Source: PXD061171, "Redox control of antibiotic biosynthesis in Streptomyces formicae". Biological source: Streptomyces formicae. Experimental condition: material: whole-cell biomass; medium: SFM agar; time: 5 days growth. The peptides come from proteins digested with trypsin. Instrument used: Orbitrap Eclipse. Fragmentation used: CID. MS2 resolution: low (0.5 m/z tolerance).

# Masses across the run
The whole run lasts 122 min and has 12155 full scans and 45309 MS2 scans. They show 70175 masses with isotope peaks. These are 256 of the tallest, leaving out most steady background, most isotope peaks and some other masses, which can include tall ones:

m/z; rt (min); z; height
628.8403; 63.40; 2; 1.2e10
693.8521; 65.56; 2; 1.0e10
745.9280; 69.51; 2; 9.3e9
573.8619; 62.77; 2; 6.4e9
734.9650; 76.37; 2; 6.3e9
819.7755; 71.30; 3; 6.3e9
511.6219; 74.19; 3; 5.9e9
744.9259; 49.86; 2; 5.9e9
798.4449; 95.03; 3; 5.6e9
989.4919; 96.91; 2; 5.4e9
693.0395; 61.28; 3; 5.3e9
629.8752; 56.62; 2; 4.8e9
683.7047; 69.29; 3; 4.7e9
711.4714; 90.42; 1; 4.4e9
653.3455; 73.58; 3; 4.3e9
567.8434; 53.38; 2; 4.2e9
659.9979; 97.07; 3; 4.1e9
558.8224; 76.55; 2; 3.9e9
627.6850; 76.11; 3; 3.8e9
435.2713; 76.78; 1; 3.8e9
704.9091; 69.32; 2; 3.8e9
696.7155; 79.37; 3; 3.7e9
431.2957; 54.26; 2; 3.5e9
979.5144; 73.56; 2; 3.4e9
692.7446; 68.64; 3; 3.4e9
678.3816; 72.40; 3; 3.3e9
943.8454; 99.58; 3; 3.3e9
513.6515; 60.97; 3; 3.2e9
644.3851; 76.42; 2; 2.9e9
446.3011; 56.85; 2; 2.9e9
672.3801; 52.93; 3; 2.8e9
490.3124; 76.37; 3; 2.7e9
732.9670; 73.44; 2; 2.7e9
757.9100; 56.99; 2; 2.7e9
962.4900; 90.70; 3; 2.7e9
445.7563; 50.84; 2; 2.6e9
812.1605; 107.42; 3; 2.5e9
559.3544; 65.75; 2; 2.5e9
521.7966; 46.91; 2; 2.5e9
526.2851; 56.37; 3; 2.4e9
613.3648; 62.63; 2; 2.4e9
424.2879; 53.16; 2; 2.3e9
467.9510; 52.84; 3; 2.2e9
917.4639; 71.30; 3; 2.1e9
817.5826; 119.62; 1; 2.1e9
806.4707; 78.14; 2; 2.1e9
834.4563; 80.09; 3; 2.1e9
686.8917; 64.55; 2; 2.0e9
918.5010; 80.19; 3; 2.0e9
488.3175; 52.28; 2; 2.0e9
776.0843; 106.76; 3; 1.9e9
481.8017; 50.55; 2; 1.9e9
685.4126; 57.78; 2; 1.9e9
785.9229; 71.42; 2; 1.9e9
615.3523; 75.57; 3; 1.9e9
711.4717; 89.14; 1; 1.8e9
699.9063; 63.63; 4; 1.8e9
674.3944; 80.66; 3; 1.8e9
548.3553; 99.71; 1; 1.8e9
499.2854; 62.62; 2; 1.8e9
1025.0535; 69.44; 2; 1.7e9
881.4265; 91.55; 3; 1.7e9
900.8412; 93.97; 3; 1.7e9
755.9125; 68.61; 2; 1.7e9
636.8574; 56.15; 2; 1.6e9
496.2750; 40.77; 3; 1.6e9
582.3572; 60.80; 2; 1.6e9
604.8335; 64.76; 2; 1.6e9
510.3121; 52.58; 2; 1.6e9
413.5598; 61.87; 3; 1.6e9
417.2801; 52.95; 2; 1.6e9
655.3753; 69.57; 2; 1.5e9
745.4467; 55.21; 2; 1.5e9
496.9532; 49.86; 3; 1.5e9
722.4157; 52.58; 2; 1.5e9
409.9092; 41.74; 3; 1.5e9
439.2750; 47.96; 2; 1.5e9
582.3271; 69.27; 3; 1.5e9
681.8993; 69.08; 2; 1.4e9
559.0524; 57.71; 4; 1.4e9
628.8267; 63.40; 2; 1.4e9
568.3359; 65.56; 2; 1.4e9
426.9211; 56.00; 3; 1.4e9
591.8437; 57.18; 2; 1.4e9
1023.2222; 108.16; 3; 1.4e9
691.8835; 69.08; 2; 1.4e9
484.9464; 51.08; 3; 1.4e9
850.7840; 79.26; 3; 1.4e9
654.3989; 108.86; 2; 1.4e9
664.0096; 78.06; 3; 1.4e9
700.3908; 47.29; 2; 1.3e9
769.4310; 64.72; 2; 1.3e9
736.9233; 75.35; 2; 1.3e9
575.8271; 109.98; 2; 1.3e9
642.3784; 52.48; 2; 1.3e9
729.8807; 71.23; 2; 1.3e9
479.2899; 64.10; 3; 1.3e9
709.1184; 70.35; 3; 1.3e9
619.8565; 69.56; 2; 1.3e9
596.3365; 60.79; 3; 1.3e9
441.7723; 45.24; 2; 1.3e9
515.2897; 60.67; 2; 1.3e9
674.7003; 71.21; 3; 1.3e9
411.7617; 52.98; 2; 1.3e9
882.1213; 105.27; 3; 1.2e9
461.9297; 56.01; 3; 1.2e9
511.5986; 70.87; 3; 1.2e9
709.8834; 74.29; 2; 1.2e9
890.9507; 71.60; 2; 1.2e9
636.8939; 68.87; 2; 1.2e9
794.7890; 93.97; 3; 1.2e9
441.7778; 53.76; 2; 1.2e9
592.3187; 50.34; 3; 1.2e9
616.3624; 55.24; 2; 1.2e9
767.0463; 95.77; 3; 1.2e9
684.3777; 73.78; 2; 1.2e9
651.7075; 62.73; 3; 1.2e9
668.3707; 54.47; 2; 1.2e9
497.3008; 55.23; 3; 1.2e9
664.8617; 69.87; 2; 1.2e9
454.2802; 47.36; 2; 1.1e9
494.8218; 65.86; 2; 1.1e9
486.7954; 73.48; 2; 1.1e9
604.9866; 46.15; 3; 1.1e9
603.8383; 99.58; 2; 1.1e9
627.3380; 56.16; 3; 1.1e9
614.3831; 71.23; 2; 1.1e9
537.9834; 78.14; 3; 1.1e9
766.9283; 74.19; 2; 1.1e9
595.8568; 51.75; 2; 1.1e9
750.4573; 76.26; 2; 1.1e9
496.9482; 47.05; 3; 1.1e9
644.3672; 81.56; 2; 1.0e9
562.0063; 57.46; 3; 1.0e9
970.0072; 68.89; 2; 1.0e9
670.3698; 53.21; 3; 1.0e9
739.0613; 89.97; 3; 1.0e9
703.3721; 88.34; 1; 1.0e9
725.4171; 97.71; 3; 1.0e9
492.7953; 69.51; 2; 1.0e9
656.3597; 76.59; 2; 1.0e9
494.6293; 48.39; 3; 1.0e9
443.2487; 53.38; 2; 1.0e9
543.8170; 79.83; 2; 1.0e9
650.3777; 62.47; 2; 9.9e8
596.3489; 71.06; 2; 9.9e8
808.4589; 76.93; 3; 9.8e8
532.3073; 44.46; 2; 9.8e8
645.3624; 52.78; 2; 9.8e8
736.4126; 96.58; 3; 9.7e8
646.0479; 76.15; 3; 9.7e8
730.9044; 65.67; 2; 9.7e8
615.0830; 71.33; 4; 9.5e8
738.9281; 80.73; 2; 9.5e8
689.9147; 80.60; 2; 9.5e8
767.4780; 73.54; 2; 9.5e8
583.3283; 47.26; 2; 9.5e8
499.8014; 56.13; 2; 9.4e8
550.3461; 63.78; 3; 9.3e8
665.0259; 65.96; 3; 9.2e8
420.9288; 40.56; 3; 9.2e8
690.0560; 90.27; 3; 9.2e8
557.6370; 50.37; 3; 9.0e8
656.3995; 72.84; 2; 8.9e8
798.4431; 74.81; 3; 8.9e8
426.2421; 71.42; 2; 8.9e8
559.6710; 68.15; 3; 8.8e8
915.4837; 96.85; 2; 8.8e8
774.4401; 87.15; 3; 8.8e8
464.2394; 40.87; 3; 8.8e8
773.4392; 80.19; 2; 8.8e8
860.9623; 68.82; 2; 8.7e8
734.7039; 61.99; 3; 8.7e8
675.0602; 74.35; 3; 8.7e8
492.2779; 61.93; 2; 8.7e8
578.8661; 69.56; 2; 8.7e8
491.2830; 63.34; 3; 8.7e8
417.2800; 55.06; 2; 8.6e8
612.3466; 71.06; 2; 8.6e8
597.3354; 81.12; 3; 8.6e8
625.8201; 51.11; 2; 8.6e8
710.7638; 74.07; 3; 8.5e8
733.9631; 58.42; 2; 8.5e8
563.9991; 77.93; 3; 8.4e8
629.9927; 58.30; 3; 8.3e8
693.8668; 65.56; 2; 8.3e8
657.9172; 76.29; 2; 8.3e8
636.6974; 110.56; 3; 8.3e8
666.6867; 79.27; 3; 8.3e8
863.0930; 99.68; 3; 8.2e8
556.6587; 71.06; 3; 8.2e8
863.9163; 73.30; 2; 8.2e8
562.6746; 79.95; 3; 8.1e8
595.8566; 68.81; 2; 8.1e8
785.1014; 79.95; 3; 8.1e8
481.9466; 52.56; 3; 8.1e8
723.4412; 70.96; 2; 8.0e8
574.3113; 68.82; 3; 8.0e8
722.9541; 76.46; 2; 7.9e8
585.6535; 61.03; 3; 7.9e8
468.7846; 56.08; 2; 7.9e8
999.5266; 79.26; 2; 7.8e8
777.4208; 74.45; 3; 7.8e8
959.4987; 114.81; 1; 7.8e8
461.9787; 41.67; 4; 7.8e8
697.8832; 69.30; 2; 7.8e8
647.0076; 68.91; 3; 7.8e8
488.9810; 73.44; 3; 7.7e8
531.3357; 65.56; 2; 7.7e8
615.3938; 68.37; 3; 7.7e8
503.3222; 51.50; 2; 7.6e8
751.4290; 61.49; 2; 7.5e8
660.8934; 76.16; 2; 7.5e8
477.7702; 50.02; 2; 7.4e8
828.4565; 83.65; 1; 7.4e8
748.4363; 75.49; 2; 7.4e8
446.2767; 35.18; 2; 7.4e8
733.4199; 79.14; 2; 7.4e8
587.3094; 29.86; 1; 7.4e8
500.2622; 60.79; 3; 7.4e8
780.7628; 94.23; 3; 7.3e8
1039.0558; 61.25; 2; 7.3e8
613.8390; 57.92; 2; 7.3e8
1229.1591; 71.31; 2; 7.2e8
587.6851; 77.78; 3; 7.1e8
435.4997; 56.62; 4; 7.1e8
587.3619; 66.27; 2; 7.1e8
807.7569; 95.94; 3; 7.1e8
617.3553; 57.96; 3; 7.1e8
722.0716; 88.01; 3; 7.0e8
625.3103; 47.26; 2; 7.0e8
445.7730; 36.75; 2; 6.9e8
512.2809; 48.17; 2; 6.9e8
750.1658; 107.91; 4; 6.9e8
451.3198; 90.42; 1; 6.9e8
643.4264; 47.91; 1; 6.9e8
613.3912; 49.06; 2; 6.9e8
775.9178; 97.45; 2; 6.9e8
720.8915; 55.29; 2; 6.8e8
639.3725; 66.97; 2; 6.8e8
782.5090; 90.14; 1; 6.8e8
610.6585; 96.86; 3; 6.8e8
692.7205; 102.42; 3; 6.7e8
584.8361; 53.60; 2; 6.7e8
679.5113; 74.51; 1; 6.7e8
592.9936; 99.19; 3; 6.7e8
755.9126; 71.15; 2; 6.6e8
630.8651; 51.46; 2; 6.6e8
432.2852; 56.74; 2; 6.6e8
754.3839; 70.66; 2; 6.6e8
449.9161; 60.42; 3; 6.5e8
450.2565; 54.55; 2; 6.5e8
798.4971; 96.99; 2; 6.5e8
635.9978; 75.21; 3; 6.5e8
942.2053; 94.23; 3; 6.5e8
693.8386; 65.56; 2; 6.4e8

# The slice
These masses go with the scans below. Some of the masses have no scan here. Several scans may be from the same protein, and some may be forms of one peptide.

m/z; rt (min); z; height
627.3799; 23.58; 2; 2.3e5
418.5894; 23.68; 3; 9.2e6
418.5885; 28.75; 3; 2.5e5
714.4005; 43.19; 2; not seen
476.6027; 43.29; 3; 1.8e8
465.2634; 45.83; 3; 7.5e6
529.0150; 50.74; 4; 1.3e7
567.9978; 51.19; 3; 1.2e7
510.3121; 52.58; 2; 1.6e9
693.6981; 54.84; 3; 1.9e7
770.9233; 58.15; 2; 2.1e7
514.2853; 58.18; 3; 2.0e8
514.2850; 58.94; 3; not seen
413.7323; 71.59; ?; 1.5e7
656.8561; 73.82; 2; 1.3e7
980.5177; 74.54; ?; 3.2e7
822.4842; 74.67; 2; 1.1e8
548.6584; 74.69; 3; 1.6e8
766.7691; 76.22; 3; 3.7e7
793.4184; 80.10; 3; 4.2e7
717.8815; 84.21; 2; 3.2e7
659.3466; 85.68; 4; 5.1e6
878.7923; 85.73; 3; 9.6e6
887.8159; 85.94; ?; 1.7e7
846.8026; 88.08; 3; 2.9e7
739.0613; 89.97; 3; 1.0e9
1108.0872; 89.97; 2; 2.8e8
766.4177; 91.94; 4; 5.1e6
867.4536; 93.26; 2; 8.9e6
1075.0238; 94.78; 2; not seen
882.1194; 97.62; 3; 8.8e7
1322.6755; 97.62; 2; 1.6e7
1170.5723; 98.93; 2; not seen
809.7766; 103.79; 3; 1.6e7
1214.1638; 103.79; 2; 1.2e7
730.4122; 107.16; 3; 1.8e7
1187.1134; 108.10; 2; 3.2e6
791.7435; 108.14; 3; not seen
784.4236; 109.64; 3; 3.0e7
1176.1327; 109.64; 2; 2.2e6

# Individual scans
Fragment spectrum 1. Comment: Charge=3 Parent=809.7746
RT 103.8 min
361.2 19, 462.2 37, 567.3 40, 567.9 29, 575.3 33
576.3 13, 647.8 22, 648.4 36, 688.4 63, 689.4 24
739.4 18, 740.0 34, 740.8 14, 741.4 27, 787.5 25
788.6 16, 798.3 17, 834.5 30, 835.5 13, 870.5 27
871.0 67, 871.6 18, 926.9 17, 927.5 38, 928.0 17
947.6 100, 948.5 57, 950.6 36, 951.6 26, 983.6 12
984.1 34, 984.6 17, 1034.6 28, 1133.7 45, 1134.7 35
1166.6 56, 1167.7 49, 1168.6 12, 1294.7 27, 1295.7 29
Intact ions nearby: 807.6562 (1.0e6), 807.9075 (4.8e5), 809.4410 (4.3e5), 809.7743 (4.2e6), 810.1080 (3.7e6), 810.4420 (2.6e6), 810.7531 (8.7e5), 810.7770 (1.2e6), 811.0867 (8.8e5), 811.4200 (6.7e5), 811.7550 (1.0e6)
Peak labels:
y3 +GER: 361.2
y4 +T: 462.2
y5 +L: 575.3
y6 +L: 688.4
y7 +V: 787.5
y8 +Y: 950.6
y10 +DT: 1166.6
y11 +Q: 1294.7
y11²⁺: 647.8
b5: 834.5
b6 +L: 947.6
b7 +W: 1133.7
b10²⁺ +QDT: 739.4
b12²⁺ +YV: 870.5
b13²⁺ +L: 927.5
b14²⁺ +L: 983.6
b15²⁺ or y9-NH3: 1034.6
y5 M+1: 576.3
y6 M+1: 689.4
y7 M+1: 788.6
b5 M+1: 835.5
b6 M+1: 948.5
y8 M+1: 951.6
b7 M+1: 1134.7
y10 M+1: 1167.7
What it could be: {"(tmtpro)-LSTLDLWQDTYVLLTGER": 0.99}

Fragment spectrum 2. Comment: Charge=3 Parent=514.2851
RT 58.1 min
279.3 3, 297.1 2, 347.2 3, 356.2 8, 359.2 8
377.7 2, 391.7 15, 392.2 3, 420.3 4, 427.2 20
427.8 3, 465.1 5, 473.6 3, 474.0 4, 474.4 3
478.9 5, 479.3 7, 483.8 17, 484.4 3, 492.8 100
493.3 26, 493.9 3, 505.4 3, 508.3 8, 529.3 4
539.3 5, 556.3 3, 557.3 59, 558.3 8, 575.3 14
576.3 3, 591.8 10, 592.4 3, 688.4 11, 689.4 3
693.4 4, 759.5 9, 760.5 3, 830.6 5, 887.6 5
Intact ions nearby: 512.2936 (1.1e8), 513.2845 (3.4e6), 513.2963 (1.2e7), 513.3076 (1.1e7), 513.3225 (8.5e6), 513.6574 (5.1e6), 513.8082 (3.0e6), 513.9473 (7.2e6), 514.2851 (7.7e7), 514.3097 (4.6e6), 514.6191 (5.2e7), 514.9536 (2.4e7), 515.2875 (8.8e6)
Peak labels:
y3 +ALR: 359.2
y4 +D: 474.4
y5 +T: 575.3
y6 +L: 688.4
y7 +A: 759.5
y8 +A: 830.6
y9 +G: 887.6
y10²⁺ +P: 492.8
b1 +(tmtpro)-D: 420.3
b2 +H: 557.3
b4²⁺ +PG: 356.2
b5²⁺ +A: 391.7
b6²⁺ +A: 427.2
b9²⁺ +LTD: 591.8
b2-H2O: 539.3
b4-H2O: 693.4
a2: 529.3
b7²⁺ or y10-H2O²⁺: 483.8
prec-H2O³⁺: 508.3
y5 M+1: 576.3
y6 M+1: 689.4
y7 M+1: 760.5
What it could be: {"(tmtpro)-DHPGAALTDALR": 0.99}

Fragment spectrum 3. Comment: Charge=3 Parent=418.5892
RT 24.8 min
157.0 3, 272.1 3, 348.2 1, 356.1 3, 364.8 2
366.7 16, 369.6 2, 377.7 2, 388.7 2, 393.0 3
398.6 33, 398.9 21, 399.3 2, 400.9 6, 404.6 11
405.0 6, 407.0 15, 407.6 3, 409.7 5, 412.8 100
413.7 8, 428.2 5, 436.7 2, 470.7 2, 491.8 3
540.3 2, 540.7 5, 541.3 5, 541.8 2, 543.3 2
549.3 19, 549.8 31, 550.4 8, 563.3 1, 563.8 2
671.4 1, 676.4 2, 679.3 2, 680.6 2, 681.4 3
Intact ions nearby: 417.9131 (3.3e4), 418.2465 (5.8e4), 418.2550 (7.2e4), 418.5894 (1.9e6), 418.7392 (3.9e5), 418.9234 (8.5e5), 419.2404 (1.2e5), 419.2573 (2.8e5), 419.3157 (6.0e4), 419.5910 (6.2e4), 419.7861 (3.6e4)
Peak labels:
y3 +RPR: 428.2
y4 +D: 543.3
b5²⁺: 491.8
b4-H2O²⁺: 404.6
prec-H2O³⁺: 412.8
What it could be: {"(tmtpro)-RLHDRPR": 0.95, "(tmtpro)-IHRDRPR": 0.05}
The evidence is split between these peptides.

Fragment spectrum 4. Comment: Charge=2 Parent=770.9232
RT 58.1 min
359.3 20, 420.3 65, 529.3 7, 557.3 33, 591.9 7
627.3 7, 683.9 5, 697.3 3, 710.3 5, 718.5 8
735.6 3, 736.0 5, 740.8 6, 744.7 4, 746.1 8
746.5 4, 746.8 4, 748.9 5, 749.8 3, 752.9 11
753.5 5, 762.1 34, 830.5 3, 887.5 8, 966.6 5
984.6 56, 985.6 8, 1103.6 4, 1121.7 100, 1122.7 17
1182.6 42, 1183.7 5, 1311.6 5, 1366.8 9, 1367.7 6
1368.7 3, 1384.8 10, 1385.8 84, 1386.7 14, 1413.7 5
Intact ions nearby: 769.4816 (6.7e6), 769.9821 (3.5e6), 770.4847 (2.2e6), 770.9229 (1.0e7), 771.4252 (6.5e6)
The same neutral mass as scan 2, at another charge and at about the same time. The peaks in common include that scan's b1, b2, b9²⁺, y3, y8 and y9.
Peak labels:
y3 +ALR: 359.3
y8: 830.5
y9 +G: 887.5
y10 +P: 984.6
y11 +H: 1121.7
b1 +(tmtpro)-D: 420.3
b2 +H: 557.3
b9: 1182.6
b9²⁺: 591.9
b10²⁺ +A: 627.3
b11 +L: 1366.8
b11²⁺: 683.9
y11-H2O: 1103.6
a2: 529.3
prec-H2O²⁺: 762.1
y10 M+1: 985.6
y11 M+1: 1122.7
b9 M+1: 1183.7
b11 M+1: 1367.7
What it could be: {"(tmtpro)-DHPGAALTDALR": 0.99}

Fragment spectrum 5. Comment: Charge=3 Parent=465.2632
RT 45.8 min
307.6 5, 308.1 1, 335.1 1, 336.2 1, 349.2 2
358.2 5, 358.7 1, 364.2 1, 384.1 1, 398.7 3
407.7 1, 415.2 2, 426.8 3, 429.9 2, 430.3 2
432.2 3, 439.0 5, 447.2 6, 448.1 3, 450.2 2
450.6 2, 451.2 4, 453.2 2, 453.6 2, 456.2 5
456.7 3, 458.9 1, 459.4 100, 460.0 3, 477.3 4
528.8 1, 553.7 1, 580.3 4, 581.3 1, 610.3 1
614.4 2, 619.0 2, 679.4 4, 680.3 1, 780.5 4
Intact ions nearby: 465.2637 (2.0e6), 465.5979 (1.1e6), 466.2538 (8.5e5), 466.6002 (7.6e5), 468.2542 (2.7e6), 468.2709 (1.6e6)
Peak labels:
y3 +YIR: 451.2
y4 +E: 580.3
y5 +V: 679.4
y6 +T: 780.5
b2 +(tmtpro)-TA: 477.3
b4²⁺ +HT: 358.2
b4-H2O²⁺: 349.2
y4 M+1: 581.3
y5 M+1: 680.3
What it could be: {"(tmtpro)-TAHTVEYIR": 0.99}

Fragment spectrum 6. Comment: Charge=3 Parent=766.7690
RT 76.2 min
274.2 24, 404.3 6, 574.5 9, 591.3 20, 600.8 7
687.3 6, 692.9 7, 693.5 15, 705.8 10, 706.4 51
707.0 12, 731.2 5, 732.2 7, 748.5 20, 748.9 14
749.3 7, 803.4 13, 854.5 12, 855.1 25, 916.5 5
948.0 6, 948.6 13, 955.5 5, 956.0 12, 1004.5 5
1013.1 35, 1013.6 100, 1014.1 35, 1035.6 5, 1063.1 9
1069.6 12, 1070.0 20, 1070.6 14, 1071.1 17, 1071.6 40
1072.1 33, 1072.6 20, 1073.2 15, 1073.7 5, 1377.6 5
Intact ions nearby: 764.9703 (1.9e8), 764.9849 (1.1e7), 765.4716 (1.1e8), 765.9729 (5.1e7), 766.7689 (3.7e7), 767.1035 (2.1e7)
Peak labels:
y2 +VR: 274.2
y5 +SDD: 591.3
y6 +D: 706.4
y7 +P: 803.4
y15²⁺: 948.0
b1 +(tmtpro)-V: 404.3
b3 +AV: 574.5
b9²⁺: 748.5
b13²⁺: 956.0
b14²⁺ +D: 1013.1
b15²⁺ +V: 1063.1
What it could be: {"(tmtpro)-VAVLGATFK(tmtpro)PDSDDVR": 0.99}

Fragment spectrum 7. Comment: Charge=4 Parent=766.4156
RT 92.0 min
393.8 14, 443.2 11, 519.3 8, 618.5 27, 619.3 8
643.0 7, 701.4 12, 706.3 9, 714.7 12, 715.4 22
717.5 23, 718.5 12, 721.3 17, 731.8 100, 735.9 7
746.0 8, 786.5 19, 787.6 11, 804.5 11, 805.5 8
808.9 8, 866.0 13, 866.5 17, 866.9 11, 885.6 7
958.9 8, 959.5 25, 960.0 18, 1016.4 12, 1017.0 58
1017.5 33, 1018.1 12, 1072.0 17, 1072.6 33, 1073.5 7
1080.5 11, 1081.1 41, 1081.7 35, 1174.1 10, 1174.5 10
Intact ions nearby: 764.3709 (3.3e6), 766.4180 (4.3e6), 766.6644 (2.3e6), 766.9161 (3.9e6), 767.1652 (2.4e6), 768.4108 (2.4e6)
Peak labels:
y15²⁺: 808.9
y16²⁺ +D: 866.0
y17²⁺ +W: 959.5
y18²⁺ +D: 1016.4
y19²⁺ +Q: 1080.5
y21²⁺ +SV: 1174.1
b2 +(tmtpro)-LT: 519.3
b3 +V: 618.5
b4 +V: 717.5
b5 +S: 804.5
b5-H2O: 786.5
b6-H2O: 885.6
b3 M+1: 619.3
b4 M+1: 718.5
b5-H2O M+1: 787.6
What it could be: {"(tmtpro)-LTVVSVQDWDDTAVHIAQHNALIGR": 0.90}

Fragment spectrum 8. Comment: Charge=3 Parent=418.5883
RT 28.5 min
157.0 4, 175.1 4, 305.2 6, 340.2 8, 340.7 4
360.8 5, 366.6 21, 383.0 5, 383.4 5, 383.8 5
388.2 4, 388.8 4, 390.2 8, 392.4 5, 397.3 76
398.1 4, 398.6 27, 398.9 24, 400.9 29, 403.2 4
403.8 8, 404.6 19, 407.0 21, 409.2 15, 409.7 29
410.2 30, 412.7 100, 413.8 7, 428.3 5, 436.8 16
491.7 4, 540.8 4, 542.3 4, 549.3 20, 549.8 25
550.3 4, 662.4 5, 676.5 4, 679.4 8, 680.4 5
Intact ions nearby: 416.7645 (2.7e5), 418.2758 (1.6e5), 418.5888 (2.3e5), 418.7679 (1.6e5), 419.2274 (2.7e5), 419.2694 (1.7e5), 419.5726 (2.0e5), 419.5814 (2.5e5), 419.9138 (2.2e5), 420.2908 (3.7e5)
Peak labels:
y1 +R: 175.1
y3 +RP: 428.3
y5²⁺ +HD: 340.7
y6²⁺ +L: 397.3
y3-H2O: 410.2
prec-H2O³⁺: 412.7
What it could be: {"(tmtpro)-RLHDRPR": 0.95}

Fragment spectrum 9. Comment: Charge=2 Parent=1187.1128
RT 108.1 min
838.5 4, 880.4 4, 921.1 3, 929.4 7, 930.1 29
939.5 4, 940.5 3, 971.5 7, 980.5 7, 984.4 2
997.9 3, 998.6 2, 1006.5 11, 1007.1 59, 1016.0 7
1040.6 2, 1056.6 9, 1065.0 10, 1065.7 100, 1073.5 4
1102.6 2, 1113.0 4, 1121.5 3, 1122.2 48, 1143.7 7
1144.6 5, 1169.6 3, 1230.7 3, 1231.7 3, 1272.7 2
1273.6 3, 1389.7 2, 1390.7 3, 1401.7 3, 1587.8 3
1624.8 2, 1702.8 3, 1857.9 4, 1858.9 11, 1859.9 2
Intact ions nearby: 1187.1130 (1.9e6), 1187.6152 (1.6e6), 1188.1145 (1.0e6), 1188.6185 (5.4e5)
Peak labels:
y12: 1230.7
b5: 838.5
b6 +T: 939.5
b8 +GF: 1143.7
b9 +E: 1272.7
b15: 1857.9
b6 M+1: 940.5
b8 M+1: 1144.6
y12 M+1: 1231.7
What it could be: {"(tmtpro)-FGSELTGFEQDADGVTAVLL": 0.90}

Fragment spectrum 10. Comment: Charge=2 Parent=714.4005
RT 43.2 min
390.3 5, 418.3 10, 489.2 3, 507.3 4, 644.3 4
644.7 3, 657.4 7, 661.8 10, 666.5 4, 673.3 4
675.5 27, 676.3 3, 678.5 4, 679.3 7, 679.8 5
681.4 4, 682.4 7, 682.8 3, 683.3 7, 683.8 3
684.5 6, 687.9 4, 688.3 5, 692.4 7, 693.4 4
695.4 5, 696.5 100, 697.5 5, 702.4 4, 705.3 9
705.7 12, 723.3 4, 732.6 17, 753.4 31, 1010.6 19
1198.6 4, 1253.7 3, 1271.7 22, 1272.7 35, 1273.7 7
Peak labels:
y6: 696.5
y7 +G: 753.4
y10 +AAD: 1010.6
b1 +(tmtpro)-I: 418.3
b4 +AAD: 675.5
b5 +G: 732.6
b10: 1253.7
y6-H2O: 678.5
b4-H2O: 657.4
a1: 390.3
prec-H2O²⁺: 705.7
b4 M+1: 676.3
y6 M+1: 697.5
What it could be: {"(tmtpro)-IAADGTHSPVR": 0.95}

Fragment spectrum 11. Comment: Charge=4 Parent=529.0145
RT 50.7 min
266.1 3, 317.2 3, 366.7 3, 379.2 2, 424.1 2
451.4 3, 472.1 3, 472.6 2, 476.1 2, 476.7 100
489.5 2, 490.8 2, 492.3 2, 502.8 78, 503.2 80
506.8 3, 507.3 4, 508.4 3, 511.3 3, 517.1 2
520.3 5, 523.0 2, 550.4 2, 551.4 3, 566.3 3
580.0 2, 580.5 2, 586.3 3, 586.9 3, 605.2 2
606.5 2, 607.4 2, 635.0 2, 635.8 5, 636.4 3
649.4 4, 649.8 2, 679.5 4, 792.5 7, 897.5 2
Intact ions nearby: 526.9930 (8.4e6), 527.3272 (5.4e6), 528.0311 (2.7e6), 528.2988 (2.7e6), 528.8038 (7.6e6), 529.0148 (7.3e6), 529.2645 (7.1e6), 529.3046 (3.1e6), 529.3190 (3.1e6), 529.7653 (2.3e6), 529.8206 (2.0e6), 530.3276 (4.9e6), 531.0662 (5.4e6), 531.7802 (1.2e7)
Peak labels: -
What it could be: not identified

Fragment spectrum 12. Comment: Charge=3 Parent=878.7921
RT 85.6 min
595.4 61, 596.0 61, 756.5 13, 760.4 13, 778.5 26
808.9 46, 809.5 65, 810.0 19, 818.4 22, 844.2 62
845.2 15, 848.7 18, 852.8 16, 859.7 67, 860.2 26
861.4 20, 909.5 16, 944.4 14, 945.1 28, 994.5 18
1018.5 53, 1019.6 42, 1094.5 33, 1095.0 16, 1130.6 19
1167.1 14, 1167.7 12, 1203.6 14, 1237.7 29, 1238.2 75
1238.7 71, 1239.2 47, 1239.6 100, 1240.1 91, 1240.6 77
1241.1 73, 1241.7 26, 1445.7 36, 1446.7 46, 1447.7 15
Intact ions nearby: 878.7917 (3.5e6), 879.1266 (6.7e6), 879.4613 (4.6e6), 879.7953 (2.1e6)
Peak labels:
y7: 818.4
y9 +AE: 1018.5
y13: 1445.7
y20²⁺: 1095.0
b9²⁺: 595.4
b13²⁺: 808.9
b16²⁺ +AEA: 944.4
b17²⁺ +V: 994.5
b5-NH3: 756.5
y9 M+1: 1019.6
What it could be: {"(tmtpro)-AAAVRPGFDLAQDAEAVAEIC(cam)R": 0.90}

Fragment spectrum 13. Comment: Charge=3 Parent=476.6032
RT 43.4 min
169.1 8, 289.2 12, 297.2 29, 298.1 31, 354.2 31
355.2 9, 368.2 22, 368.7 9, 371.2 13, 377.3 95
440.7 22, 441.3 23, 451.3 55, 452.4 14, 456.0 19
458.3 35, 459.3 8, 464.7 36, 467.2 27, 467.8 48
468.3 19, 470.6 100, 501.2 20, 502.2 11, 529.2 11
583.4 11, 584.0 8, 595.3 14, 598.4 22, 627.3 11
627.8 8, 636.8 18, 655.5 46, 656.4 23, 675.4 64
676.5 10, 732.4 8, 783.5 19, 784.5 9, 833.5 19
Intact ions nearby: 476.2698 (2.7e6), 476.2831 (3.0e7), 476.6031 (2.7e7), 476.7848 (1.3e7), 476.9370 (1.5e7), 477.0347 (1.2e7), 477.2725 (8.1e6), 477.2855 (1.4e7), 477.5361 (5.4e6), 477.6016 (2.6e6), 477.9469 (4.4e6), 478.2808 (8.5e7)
Peak labels:
y3 +PVR: 371.2
y4 +S: 458.3
y5 +H: 595.3
y5²⁺: 298.1
y7²⁺ +GT: 377.3
b4: 675.4
b5 +G: 732.4
b6 +T: 833.5
b8²⁺ +HS: 529.2
b10²⁺ +PV: 627.3
y4-NH3: 441.3
y4 M+1: 459.3
b4 M+1: 676.5
What it could be: {"(tmtpro)-IAADGTHSPVR": 0.99}

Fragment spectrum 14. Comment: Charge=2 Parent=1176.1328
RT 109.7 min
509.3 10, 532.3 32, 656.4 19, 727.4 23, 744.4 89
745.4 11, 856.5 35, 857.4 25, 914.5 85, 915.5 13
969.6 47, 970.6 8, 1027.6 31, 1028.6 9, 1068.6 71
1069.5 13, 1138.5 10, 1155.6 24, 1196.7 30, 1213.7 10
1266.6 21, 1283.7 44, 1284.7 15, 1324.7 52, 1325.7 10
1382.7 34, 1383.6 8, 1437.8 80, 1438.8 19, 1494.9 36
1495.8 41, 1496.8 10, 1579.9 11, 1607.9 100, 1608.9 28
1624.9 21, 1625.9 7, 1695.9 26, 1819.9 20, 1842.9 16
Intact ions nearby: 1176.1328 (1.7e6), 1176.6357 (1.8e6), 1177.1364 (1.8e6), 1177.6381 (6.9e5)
Peak labels:
y4: 532.3
y6 +PD: 744.4
y7 +L: 857.4
y8 +G: 914.5
y9 +I: 1027.6
y10 +Q: 1155.6
y11 +Q: 1283.7
y12 +V: 1382.7
y13 +L: 1495.8
y14 +E: 1624.9
y15 +A: 1695.9
y16 +F: 1842.9
b2 +(tmtpro)-GF: 509.3
b3 +F: 656.4
b4 +A: 727.4
b5 +E: 856.5
b6 +L: 969.6
b7 +V: 1068.6
b8 +Q: 1196.7
b9 +Q: 1324.7
b10 +I: 1437.8
b11 +G: 1494.9
b12 +L: 1607.9
b14 +PD: 1819.9
y10-NH3: 1138.5
y11-NH3: 1266.6
y6 M+1: 745.4
y8 M+1: 915.5
b6 M+1: 970.6
y9 M+1: 1028.6
b7 M+1: 1069.5
y11 M+1: 1284.7
b9 M+1: 1325.7
y12 M+1: 1383.6
b10 M+1: 1438.8
y13 M+1: 1496.8
b12 M+1: 1608.9
y14 M+1: 1625.9
What it could be: {"(tmtpro)-GFFAELVQQIGLPDVEER": 0.99}

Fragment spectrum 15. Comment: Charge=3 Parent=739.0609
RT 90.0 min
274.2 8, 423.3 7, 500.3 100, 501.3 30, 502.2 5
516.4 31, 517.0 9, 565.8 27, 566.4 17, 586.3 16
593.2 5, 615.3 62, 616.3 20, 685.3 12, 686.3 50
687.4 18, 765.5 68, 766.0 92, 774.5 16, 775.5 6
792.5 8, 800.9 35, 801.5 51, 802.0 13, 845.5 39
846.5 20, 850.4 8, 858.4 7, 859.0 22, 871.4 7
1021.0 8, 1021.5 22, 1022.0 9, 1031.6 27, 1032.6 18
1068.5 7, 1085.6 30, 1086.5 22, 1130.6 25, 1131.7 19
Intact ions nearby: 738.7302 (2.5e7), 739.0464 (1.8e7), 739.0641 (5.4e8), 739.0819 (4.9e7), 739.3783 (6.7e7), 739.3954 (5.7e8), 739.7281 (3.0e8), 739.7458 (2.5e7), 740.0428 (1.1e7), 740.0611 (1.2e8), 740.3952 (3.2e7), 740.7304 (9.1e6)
Peak labels:
y2 +VR: 274.2
y4 +PE: 500.3
y5 +D: 615.3
y6 +A: 686.3
y10: 1085.6
y11²⁺ +V: 593.2
b5: 774.5
b6 +A: 845.5
b6²⁺: 423.3
b7 +W: 1031.6
b7²⁺: 516.4
b8 +V: 1130.6
b8²⁺: 565.8
b12²⁺: 765.5
b13²⁺ +A: 800.9
b14²⁺ +D: 858.4
b17²⁺ +PEV: 1021.0
y10-NH3: 1068.5
y4 M+1: 501.3
y5 M+1: 616.3
y6 M+1: 687.4
b5 M+1: 775.5
b6 M+1: 846.5
b7 M+1: 1032.6
y10 M+1: 1086.5
b8 M+1: 1131.7
What it could be: {"(tmtpro)-EIGGIAWVGDNLADPEVR": 0.90}

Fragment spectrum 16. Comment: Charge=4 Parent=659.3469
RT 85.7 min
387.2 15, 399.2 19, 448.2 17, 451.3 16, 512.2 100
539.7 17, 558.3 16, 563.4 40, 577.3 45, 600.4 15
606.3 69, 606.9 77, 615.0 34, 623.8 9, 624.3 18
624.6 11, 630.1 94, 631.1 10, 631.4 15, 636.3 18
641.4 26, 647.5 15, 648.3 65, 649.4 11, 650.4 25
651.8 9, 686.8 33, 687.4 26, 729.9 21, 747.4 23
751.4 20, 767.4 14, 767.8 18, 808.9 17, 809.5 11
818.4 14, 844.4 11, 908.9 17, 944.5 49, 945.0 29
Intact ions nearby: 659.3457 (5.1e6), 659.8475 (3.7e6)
Same neutral mass as scan 12, at another charge and at about the same time. Recurring here: scan 12's b13²⁺, b16²⁺ and y7.
Peak labels:
y3 +IC(cam)R: 448.2
y4 +E: 577.3
y5 +A: 648.3
y6 +V: 747.4
y7 +A: 818.4
y11²⁺: 631.4
b5²⁺: 387.2
b10²⁺: 651.8
b11²⁺ +A: 687.4
b12²⁺ +Q: 751.4
b13²⁺ +D: 808.9
b14²⁺ +A: 844.4
b15²⁺ +E: 908.9
b16²⁺ +A: 944.5
y5 M+1: 649.4
What it could be: {"(tmtpro)-AAAVRPGFDLAQDAEAVAEIC(cam)R": 0.99}

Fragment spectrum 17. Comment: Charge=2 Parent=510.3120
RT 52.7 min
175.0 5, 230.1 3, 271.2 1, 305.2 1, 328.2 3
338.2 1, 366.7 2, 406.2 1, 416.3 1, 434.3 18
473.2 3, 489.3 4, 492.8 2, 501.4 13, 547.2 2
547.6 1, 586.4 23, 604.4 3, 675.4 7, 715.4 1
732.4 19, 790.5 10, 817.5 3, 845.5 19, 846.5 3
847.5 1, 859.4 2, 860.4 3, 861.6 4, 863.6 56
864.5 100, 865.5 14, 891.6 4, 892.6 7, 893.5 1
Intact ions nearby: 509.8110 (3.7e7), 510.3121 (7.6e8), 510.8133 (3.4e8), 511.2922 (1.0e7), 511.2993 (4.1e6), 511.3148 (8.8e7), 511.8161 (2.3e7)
Peak labels:
y1 +R: 175.0
y5: 473.2
b1 +(tmtpro)-E: 434.3
b3 +LG: 604.4
b4 +A: 675.4
b5 +G: 732.4
b6 +I: 845.5
y3-NH3: 328.2
a1: 406.2
a6: 817.5
y6 or b3-H2O: 586.4
prec-H2O²⁺: 501.4
b6 M+1: 846.5
What it could be: {"(tmtpro)-ELGAGIR": 0.99}

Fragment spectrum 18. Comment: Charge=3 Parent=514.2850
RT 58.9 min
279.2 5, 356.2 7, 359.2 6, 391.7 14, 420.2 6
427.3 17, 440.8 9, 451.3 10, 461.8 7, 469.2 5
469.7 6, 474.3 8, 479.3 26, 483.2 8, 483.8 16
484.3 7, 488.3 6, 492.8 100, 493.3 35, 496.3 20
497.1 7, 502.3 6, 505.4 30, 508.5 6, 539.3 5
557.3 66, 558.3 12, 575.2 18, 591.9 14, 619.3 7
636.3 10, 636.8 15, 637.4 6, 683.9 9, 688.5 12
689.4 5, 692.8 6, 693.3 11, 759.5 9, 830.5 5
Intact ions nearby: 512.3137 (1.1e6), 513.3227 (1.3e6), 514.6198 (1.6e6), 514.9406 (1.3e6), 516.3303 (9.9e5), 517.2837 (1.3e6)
Same precursor as scan 2. The peaks in common include that scan's b9²⁺, y3, y4, y5, y6, y7, y8 and y10²⁺.
Peak labels:
y3 +ALR: 359.2
y4 +D: 474.3
y5 +T: 575.2
y6 +L: 688.5
y7 +A: 759.5
y8 +A: 830.5
y10²⁺ +PG: 492.8
b1 +(tmtpro)-D: 420.2
b2 +H: 557.3
b4²⁺ +PG: 356.2
b5²⁺ +A: 391.7
b6²⁺ +A: 427.3
b9²⁺ +LTD: 591.9
b11²⁺ +AL: 683.9
b2-H2O: 539.3
b3-H2O: 636.3
b4-H2O: 693.3
b7²⁺ or y10-H2O²⁺: 483.8
y6 M+1: 689.4
What it could be: {"(tmtpro)-DHPGAALTDALR": 0.99}

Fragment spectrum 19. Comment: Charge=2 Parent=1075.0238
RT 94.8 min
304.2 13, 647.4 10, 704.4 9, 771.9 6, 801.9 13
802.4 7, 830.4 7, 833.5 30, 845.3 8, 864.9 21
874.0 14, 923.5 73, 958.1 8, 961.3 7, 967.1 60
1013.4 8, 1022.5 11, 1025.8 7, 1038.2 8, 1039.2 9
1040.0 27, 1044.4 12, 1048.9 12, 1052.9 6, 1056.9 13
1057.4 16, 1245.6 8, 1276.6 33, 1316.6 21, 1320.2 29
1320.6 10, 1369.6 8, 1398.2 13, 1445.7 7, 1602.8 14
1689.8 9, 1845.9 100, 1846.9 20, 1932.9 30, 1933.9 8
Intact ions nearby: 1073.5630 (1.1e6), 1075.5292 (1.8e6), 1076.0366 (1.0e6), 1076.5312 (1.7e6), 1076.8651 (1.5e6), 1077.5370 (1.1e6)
Peak labels:
y3 +SPT: 304.2
y12: 1316.6
y13 +E: 1445.7
b3 +(tmtpro)-WNV: 704.4
b4 +E: 833.5
b7 +PWE: 1245.6
b10 +EDL: 1602.8
b11 +S: 1689.8
b13 +GV: 1845.9
b14 +S: 1932.9
b13 M+1: 1846.9
b14 M+1: 1933.9
What it could be: {"(tmtpro)-WNVEPWEEDLSGVSPT": 0.90}

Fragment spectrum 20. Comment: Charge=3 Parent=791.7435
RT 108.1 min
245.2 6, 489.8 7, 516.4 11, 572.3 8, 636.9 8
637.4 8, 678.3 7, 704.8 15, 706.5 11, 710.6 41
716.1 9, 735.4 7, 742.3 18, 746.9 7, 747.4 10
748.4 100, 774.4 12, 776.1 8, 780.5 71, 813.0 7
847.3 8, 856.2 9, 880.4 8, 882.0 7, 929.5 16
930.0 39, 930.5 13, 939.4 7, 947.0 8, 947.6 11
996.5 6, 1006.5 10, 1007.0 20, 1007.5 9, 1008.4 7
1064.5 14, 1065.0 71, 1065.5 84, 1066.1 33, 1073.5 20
Peak labels:
y2 +LL: 245.2
y5 +TAV: 516.4
b6: 939.4
b7 +G: 996.5
b8²⁺ +F: 572.3
b9²⁺ +E: 636.9
b15²⁺: 929.5
b18²⁺ +TAV: 1065.5
b17-H2O²⁺: 1006.5
What it could be: {"(tmtpro)-FGSELTGFEQDADGVTAVLL": 0.60}

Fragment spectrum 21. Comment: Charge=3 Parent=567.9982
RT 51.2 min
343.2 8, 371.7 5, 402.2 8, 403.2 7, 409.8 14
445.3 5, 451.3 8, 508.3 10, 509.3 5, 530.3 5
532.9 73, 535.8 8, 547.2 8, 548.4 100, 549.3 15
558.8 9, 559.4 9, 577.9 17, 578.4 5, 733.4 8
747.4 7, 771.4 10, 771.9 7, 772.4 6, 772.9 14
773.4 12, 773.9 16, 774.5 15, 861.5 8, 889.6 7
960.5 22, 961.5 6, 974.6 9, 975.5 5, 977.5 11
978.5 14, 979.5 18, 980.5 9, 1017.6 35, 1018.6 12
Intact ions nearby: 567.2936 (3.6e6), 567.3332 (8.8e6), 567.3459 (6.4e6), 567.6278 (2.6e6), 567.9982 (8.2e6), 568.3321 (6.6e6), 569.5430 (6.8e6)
Peak labels:
y1 +K(tmtpro): 451.3
y2 +P: 548.4
y3²⁺ +H: 343.2
y4²⁺ +G: 371.7
b4: 747.4
b5²⁺ +A: 409.8
b6 +A: 889.6
b6²⁺: 445.3
b7 +A: 960.5
b8 +G: 1017.6
b9²⁺ +H: 577.9
y2-H2O: 530.3
y2 M+1: 549.3
b7 M+1: 961.5
b8 M+1: 1018.6
What it could be: {"(tmtpro)-LAEEAAAGHPK(tmtpro)": 0.98}

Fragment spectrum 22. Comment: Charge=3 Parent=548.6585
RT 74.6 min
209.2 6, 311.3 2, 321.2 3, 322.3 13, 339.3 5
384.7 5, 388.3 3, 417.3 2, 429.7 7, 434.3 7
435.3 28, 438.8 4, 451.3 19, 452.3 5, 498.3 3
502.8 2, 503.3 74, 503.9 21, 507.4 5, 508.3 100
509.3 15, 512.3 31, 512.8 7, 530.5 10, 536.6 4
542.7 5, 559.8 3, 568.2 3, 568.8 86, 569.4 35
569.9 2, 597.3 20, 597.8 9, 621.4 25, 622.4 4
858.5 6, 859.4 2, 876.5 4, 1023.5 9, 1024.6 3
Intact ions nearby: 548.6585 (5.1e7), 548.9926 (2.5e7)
Peak labels:
y1 +K(tmtpro): 451.3
y2 +G: 508.3
y3 +L: 621.4
y3²⁺: 311.3
y4²⁺ +F: 384.7
b7: 876.5
b7²⁺: 438.8
b8 +F: 1023.5
b8²⁺: 512.3
b9²⁺ +L: 568.8
b7-H2O: 858.5
b8-H2O²⁺: 503.3
prec-H2O³⁺: 542.7
y1 M+1: 452.3
y2 M+1: 509.3
y3 M+1: 622.4
b7-H2O M+1: 859.4
b8 M+1: 1024.6
What it could be: {"(tmtpro)-EALGGGSFLGK(tmtpro)": 0.99}

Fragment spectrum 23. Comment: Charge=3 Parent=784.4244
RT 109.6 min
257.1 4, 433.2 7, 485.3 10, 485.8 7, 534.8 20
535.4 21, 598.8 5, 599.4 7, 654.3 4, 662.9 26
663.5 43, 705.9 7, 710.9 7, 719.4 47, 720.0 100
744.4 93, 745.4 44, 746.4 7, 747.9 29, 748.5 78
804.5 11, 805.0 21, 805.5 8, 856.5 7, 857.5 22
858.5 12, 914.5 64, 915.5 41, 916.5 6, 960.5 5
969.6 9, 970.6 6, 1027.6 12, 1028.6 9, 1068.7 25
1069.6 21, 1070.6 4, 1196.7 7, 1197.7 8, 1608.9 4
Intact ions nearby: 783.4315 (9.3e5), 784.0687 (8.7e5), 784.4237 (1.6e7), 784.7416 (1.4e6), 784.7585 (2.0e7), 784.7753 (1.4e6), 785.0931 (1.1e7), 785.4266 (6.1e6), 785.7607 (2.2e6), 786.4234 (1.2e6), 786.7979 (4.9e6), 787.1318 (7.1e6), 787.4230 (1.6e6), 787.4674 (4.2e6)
Same neutral mass as scan 14, at another charge and at about the same time. Recurring here: scan 14's b5, b6, b7, b8, y6, y7, y8 and y9.
Peak labels:
y3 +EER: 433.2
y6 +PDV: 744.4
y7 +L: 857.5
y8 +G: 914.5
y9 +I: 1027.6
y13²⁺: 748.5
b5: 856.5
b6 +L: 969.6
b6²⁺: 485.3
b7 +V: 1068.7
b7²⁺: 534.8
b8 +Q: 1196.7
b8²⁺: 598.8
b9²⁺ +Q: 662.9
b10²⁺ +I: 719.4
b11²⁺ +G: 747.9
b15²⁺: 960.5
y6 M+1: 745.4
y7 M+1: 858.5
y8 M+1: 915.5
b6 M+1: 970.6
y9 M+1: 1028.6
b7 M+1: 1069.6
What it could be: {"(tmtpro)-GFFAELVQQIGLPDVEER": 0.99}

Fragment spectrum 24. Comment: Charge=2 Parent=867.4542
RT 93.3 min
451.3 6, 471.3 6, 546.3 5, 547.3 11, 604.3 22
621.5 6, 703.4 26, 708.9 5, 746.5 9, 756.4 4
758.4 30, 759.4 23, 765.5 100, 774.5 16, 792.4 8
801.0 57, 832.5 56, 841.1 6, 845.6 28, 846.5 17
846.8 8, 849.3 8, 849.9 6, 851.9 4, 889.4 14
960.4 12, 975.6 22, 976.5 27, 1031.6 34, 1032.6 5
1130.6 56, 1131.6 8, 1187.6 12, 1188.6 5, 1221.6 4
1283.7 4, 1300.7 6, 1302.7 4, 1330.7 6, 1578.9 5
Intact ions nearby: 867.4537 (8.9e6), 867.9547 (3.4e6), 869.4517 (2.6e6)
Against scan 15, this peptide measures about 481.27 Da lighter. The peaks in common include scan 15's b5, b6 and b7. Moved by the same mass: scan 15's y10 to 604.3 (y6 here).
Peak labels:
y6: 604.3
y7 +V: 703.4
y8 +W: 889.4
y9 +A: 960.4
y12 +GGI: 1187.6
y13 +I: 1300.7
b5: 774.5
b6 +A: 845.6
b7 +W: 1031.6
b10 +VGD: 1302.7
y13-NH3: 1283.7
b5-H2O: 756.4
a5: 746.5
y5 or b2: 547.3
y11 or b8: 1130.6
b6 M+1: 846.5
b7 M+1: 1032.6
y12 M+1: 1188.6
What it could be: {"(tmtpro)-EIGGIAWVGDNLAD": 0.99}

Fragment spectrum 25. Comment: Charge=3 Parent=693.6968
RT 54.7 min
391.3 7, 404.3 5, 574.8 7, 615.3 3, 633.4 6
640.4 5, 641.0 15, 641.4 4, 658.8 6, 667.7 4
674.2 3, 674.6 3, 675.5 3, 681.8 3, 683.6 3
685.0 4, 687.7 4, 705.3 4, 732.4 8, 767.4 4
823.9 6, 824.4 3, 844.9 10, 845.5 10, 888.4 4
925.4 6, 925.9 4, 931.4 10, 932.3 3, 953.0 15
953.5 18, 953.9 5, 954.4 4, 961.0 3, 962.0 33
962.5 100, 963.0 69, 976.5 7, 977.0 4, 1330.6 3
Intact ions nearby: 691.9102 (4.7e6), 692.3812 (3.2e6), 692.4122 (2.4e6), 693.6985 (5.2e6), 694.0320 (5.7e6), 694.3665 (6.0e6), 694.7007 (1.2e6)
Peak labels:
y3 +SER: 391.3
y6 +QGE: 705.3
y8 +PE: 931.4
y11²⁺ +PYR: 674.6
y13²⁺ +SV: 767.4
y14²⁺ +L: 823.9
b3 +(tmtpro)-QLS: 633.4
b4 +V: 732.4
b7²⁺ +PYR: 574.8
b12²⁺: 844.9
b13²⁺ +S: 888.4
b14²⁺ +E: 953.5
y11-NH3: 1330.6
b3-H2O: 615.3
y8 M+1: 932.3
What it could be: {"(tmtpro)-QLSVPYRPEQGESER": 0.99}

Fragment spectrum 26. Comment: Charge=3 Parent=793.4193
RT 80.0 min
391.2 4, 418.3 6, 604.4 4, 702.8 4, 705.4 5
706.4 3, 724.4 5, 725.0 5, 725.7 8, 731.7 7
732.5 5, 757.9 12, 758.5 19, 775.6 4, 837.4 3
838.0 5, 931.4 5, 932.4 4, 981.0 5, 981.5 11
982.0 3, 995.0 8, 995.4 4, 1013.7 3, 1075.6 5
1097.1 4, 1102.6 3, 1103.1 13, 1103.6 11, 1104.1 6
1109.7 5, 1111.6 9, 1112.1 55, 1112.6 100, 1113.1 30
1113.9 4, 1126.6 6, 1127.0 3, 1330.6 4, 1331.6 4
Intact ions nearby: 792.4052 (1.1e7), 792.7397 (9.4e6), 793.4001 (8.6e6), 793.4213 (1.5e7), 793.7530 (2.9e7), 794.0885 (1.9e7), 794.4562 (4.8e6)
Compared with scan 25, this peptide measures about 299.17 Da heavier. The peaks in common include that scan's y3, y6 and y8. Shifted by that mass, divided by the ion's charge: scan 25's b14²⁺ to 1103.1 (b16²⁺ here).
Peak labels:
y3 +SER: 391.2
y6 +QGE: 705.4
y8 +PE: 931.4
y16²⁺: 981.0
b1 +(tmtpro)-L: 418.3
b2 +W: 604.4
b11²⁺: 837.4
b16²⁺: 1103.1
y11-NH3: 1330.6
y13-H2O²⁺: 758.5
b6-H2O: 1013.7
b7-NH3: 1111.6
y6 M+1: 706.4
y11-NH3 M+1: 1331.6
What it could be: {"(tmtpro)-LWQLSVPYRPEQGESER": 0.99}

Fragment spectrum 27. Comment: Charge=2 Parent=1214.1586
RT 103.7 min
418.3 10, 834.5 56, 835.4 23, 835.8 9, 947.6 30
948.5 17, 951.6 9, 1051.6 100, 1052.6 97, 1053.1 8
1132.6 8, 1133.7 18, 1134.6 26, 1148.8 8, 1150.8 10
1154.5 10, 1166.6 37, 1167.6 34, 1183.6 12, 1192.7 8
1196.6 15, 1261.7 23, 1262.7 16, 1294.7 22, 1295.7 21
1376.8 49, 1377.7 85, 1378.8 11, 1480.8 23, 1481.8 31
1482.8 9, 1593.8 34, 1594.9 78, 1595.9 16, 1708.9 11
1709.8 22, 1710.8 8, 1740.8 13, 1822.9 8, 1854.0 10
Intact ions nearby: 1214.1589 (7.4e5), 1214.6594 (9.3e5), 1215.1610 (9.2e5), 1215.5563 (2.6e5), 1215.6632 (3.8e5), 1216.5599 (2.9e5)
The same neutral mass as scan 1, at another charge and at about the same time. Recurring here: scan 1's b5, b6, b7, y10 and y11.
Peak labels:
y9: 1051.6
y10 +D: 1166.6
y11 +Q: 1294.7
y12 +W: 1480.8
y13 +L: 1593.8
y14 +D: 1708.9
b1 +(tmtpro)-L: 418.3
b5: 834.5
b6 +L: 947.6
b7 +W: 1133.7
b8 +Q: 1261.7
b9 +D: 1376.8
b5 M+1: 835.4
b6 M+1: 948.5
y10 M+1: 1167.6
b8 M+1: 1262.7
y11 M+1: 1295.7
What it could be: {"(tmtpro)-LSTLDLWQDTYVLLTGER": 0.90}

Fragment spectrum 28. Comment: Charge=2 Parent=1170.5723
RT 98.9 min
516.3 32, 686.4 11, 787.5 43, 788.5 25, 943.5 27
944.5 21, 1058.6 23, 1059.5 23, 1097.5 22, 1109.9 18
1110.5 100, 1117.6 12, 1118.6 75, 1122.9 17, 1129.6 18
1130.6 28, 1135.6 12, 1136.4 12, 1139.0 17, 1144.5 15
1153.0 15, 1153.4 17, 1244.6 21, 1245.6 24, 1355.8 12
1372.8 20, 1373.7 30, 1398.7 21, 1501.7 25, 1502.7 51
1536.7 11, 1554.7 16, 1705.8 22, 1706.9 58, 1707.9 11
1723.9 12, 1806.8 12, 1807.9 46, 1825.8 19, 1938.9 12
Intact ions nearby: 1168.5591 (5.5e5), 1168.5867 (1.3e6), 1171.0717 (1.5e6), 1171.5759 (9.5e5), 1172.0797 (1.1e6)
Peak labels:
y4: 516.3
y6 +AV: 686.4
y7 +T: 787.5
y9 +GV: 943.5
y10 +D: 1058.6
y11 +A: 1129.6
y12 +D: 1244.6
y13 +Q: 1372.8
y14 +E: 1501.7
y16 +GF: 1705.8
y21²⁺: 1097.5
y13-NH3: 1355.8
y20-H2O²⁺: 1059.5
b15-NH3: 1536.7
y17 or b18-H2O: 1806.8
y7 M+1: 788.5
What it could be: {"FGSELTGFEQDADGVTAVLLDR": 0.99}

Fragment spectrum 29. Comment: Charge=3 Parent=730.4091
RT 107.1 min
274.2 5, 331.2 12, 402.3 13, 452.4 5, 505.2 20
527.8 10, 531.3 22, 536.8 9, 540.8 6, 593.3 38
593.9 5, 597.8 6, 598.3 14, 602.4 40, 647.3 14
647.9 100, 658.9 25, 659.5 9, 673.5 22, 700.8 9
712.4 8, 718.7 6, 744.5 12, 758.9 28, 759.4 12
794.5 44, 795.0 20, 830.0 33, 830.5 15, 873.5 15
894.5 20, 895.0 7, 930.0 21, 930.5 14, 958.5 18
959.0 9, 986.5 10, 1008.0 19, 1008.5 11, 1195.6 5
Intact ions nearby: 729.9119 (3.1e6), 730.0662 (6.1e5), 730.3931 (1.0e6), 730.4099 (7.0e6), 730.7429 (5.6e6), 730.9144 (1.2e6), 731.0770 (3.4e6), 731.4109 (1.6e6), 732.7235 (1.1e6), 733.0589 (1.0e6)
Peak labels:
y2 +VR: 274.2
y3 +G: 331.2
y4 +A: 402.3
y5 +E: 531.3
y6 +A: 602.4
y7 +A: 673.5
y8 +A: 744.5
y9 +E: 873.5
y10 +L: 986.5
b10²⁺: 658.9
b12²⁺ +EA: 758.9
b13²⁺ +A: 794.5
b14²⁺ +A: 830.0
b15²⁺ +E: 894.5
b16²⁺ +A: 930.0
b17²⁺ +G: 958.5
b18²⁺ +V: 1008.0
b9-H2O²⁺: 593.3
What it could be: {"(tmtpro)-ENLGGLTTLLEAAAEAGVR": 0.99}

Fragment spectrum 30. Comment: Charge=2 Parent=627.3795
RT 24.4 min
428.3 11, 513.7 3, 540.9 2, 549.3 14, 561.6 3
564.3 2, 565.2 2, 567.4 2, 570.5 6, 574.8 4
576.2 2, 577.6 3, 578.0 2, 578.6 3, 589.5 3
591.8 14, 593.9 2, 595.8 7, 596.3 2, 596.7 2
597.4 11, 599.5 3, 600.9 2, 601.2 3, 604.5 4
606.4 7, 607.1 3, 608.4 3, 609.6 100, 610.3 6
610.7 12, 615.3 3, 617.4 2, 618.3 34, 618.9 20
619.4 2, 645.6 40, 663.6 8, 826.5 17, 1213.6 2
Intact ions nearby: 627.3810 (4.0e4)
Peak labels:
y3 +RPR: 428.3
b4: 826.5
prec-H2O²⁺: 618.3
What it could be: {"(tmtpro)-RLHDRPR": 0.70}

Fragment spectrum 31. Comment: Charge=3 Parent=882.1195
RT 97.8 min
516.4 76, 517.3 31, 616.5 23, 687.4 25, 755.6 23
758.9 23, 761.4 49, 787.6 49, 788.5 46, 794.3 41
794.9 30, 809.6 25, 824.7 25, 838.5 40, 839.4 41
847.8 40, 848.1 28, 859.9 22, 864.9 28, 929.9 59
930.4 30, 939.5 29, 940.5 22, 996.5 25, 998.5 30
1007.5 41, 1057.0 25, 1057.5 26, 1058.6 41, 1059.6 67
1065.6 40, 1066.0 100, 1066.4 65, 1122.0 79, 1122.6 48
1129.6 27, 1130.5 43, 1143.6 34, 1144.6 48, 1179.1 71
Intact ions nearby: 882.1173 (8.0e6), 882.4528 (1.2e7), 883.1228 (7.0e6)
Compared with scan 28, this peptide measures about 304.21 Da heavier. The peaks in common include scan 28's y4, y7, y10 and y11.
Peak labels:
y4: 516.4
y7 +TAV: 787.6
y10 +DGV: 1058.6
y11 +A: 1129.6
b5: 838.5
b6 +T: 939.5
b7 +G: 996.5
b8 +F: 1143.6
b11²⁺ +EQD: 758.9
b12²⁺ +A: 794.3
b15²⁺ +DGV: 929.9
b19²⁺: 1122.0
y4 M+1: 517.3
b6 M+1: 940.5
What it could be: {"(tmtpro)-FGSELTGFEQDADGVTAVLLDR": 0.90}

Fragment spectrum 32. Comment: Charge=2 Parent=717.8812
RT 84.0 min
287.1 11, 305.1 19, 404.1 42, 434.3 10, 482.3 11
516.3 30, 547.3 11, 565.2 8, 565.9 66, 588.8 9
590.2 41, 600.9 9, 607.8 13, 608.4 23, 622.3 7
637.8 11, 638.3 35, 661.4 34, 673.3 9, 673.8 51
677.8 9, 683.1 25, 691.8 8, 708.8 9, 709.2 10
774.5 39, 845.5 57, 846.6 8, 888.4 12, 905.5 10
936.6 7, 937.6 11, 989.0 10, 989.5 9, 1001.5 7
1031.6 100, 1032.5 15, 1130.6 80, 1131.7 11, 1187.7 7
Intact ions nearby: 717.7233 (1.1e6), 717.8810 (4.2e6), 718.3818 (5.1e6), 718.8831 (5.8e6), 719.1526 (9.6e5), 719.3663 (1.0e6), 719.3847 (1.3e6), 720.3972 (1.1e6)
Compared with scan 24, this peptide measures about 299.15 Da lighter. Shared peaks include scan 24's b6 and b7. Moved by the same mass: that scan's y6 to 305.1 (y3 here), y7 to 404.1 (y4 here), y8 to 590.2 (y5 here), y12 to 888.4 (y9 here), y13 to 1001.5 (y10 here).
Peak labels:
y3 +GDN: 305.1
y4 +V: 404.1
y5 +W: 590.2
y9: 888.4
y10 +I: 1001.5
b1 +(tmtpro)-E: 434.3
b2 +I: 547.3
b6: 845.5
b7 +W: 1031.6
b8 +V: 1130.6
b9 +G: 1187.7
y3-H2O: 287.1
b4 or y6: 661.4
b5 or y7: 774.5
prec-H2O²⁺: 708.8
b6 M+1: 846.6
b7 M+1: 1032.5
b8 M+1: 1131.7
What it could be: {"(tmtpro)-EIGGIAWVGDN": 0.99}

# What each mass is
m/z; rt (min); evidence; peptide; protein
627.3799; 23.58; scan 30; (tmtpro)-RLHDRPR (uncertain); Monooxygenase (A0A291QJQ1), if the peptide is right
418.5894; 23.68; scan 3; (tmtpro)-RLHDRPR; Monooxygenase (A0A291QJQ1)
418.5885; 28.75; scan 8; (tmtpro)-RLHDRPR; Monooxygenase (A0A291QJQ1)
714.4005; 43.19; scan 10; (tmtpro)-IAADGTHSPVR; Monooxygenase (A0A291QJQ1)
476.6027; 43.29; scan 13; (tmtpro)-IAADGTHSPVR; Monooxygenase (A0A291QJQ1)
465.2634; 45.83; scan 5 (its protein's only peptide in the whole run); (tmtpro)-TAHTVEYIR; Hemoglobin-like protein HbO (A0A291QEE9) (or a close relative) (rests on one peptide)
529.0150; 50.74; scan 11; no label; -
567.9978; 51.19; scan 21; (tmtpro)-LAEEAAAGHPK(tmtpro); Signal transduction response regulator / Tetratricopeptide repeat-containing protein (A0A291QB55)
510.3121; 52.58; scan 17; (tmtpro)-ELGAGIR; Monooxygenase (A0A291QJQ1)
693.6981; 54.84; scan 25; (tmtpro)-QLSVPYRPEQGESER; Monooxygenase (A0A291QJQ1)
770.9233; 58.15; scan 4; (tmtpro)-DHPGAALTDALR; Monooxygenase (A0A291QJQ1)
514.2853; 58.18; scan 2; (tmtpro)-DHPGAALTDALR; Monooxygenase (A0A291QJQ1)
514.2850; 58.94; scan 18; (tmtpro)-DHPGAALTDALR; Monooxygenase (A0A291QJQ1)
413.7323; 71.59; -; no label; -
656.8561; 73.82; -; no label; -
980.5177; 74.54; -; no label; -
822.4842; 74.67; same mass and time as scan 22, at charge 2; (tmtpro)-EALGGGSFLGK(tmtpro); UDP-glucose 6-dehydrogenase (A0A291Q9N8)
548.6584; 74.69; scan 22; (tmtpro)-EALGGGSFLGK(tmtpro); UDP-glucose 6-dehydrogenase (A0A291Q9N8)
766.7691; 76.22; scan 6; (tmtpro)-VAVLGATFK(tmtpro)PDSDDVR; UDP-glucose 6-dehydrogenase (A0A291Q9N8)
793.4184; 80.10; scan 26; (tmtpro)-LWQLSVPYRPEQGESER; Monooxygenase (A0A291QJQ1)
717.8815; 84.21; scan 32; (tmtpro)-EIGGIAWVGDN; Monooxygenase (A0A291QJQ1)
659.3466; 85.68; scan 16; (tmtpro)-AAAVRPGFDLAQDAEAVAEIC(cam)R; Signal transduction response regulator / Tetratricopeptide repeat-containing protein (A0A291QB55)
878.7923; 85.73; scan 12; (tmtpro)-AAAVRPGFDLAQDAEAVAEIC(cam)R; Signal transduction response regulator / Tetratricopeptide repeat-containing protein (A0A291QB55)
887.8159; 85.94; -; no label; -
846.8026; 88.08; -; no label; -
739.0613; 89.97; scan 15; (tmtpro)-EIGGIAWVGDNLADPEVR; Monooxygenase (A0A291QJQ1)
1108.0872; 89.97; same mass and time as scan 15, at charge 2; (tmtpro)-EIGGIAWVGDNLADPEVR; Monooxygenase (A0A291QJQ1)
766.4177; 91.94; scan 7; (tmtpro)-LTVVSVQDWDDTAVHIAQHNALIGR; Iron-sulfur cluster assembly protein SufD (A0A291Q5V2)
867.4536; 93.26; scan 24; (tmtpro)-EIGGIAWVGDNLAD; Monooxygenase (A0A291QJQ1)
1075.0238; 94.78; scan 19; (tmtpro)-WNVEPWEEDLSGVSPT; Monooxygenase (A0A291QJQ1)
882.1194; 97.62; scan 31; (tmtpro)-FGSELTGFEQDADGVTAVLLDR; Monooxygenase (A0A291QJQ1)
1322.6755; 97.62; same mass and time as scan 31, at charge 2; (tmtpro)-FGSELTGFEQDADGVTAVLLDR; Monooxygenase (A0A291QJQ1)
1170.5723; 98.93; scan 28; FGSELTGFEQDADGVTAVLLDR; Monooxygenase (A0A291QJQ1)
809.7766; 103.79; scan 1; (tmtpro)-LSTLDLWQDTYVLLTGER; Monooxygenase (A0A291QJQ1)
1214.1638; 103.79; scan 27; (tmtpro)-LSTLDLWQDTYVLLTGER; Monooxygenase (A0A291QJQ1)
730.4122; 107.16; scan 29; (tmtpro)-ENLGGLTTLLEAAAEAGVR; UDP-glucose 4-epimerase (A0A291QL03)
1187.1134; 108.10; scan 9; (tmtpro)-FGSELTGFEQDADGVTAVLL; Monooxygenase (A0A291QJQ1)
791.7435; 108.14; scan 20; (tmtpro)-FGSELTGFEQDADGVTAVLL (uncertain); Monooxygenase (A0A291QJQ1), if the peptide is right
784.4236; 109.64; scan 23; (tmtpro)-GFFAELVQQIGLPDVEER; Iron-sulfur cluster assembly protein SufD (A0A291Q5V2)
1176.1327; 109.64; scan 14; (tmtpro)-GFFAELVQQIGLPDVEER; Iron-sulfur cluster assembly protein SufD (A0A291Q5V2)

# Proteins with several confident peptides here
- Scans 1, 2, 3, 4, 8, 9, 10, 13, 15, 17, 18, 19, 24, 25, 26, 27, 28, 31 and 32: 13 peptides of Monooxygenase (KY5_6676, A0A291QJQ1). These scans cover residues 74-107, 127-155, 169-179, 232-248, 445-462 and 531-549 of its 571 residues. Scans 20 and 30 may belong here too.
- Scans 6 and 22: 2 peptides of UDP-glucose 6-dehydrogenase (KY5_3218c, A0A291Q9N8). These scans cover residues 315-325 and 327-342 of its 447 residues.
- Scans 7, 14 and 23: 2 peptides of Iron-sulfur cluster assembly protein SufD (KY5_1845c, A0A291Q5V2). These scans cover residues 181-205 and 362-379 of its 393 residues.
- Scans 12, 16 and 21: 2 peptides of Signal transduction response regulator / Tetratricopeptide repeat-containing protein (KY5_3854c, A0A291QB55). These scans cover residues 361-371 and 490-511 of its 1133 residues.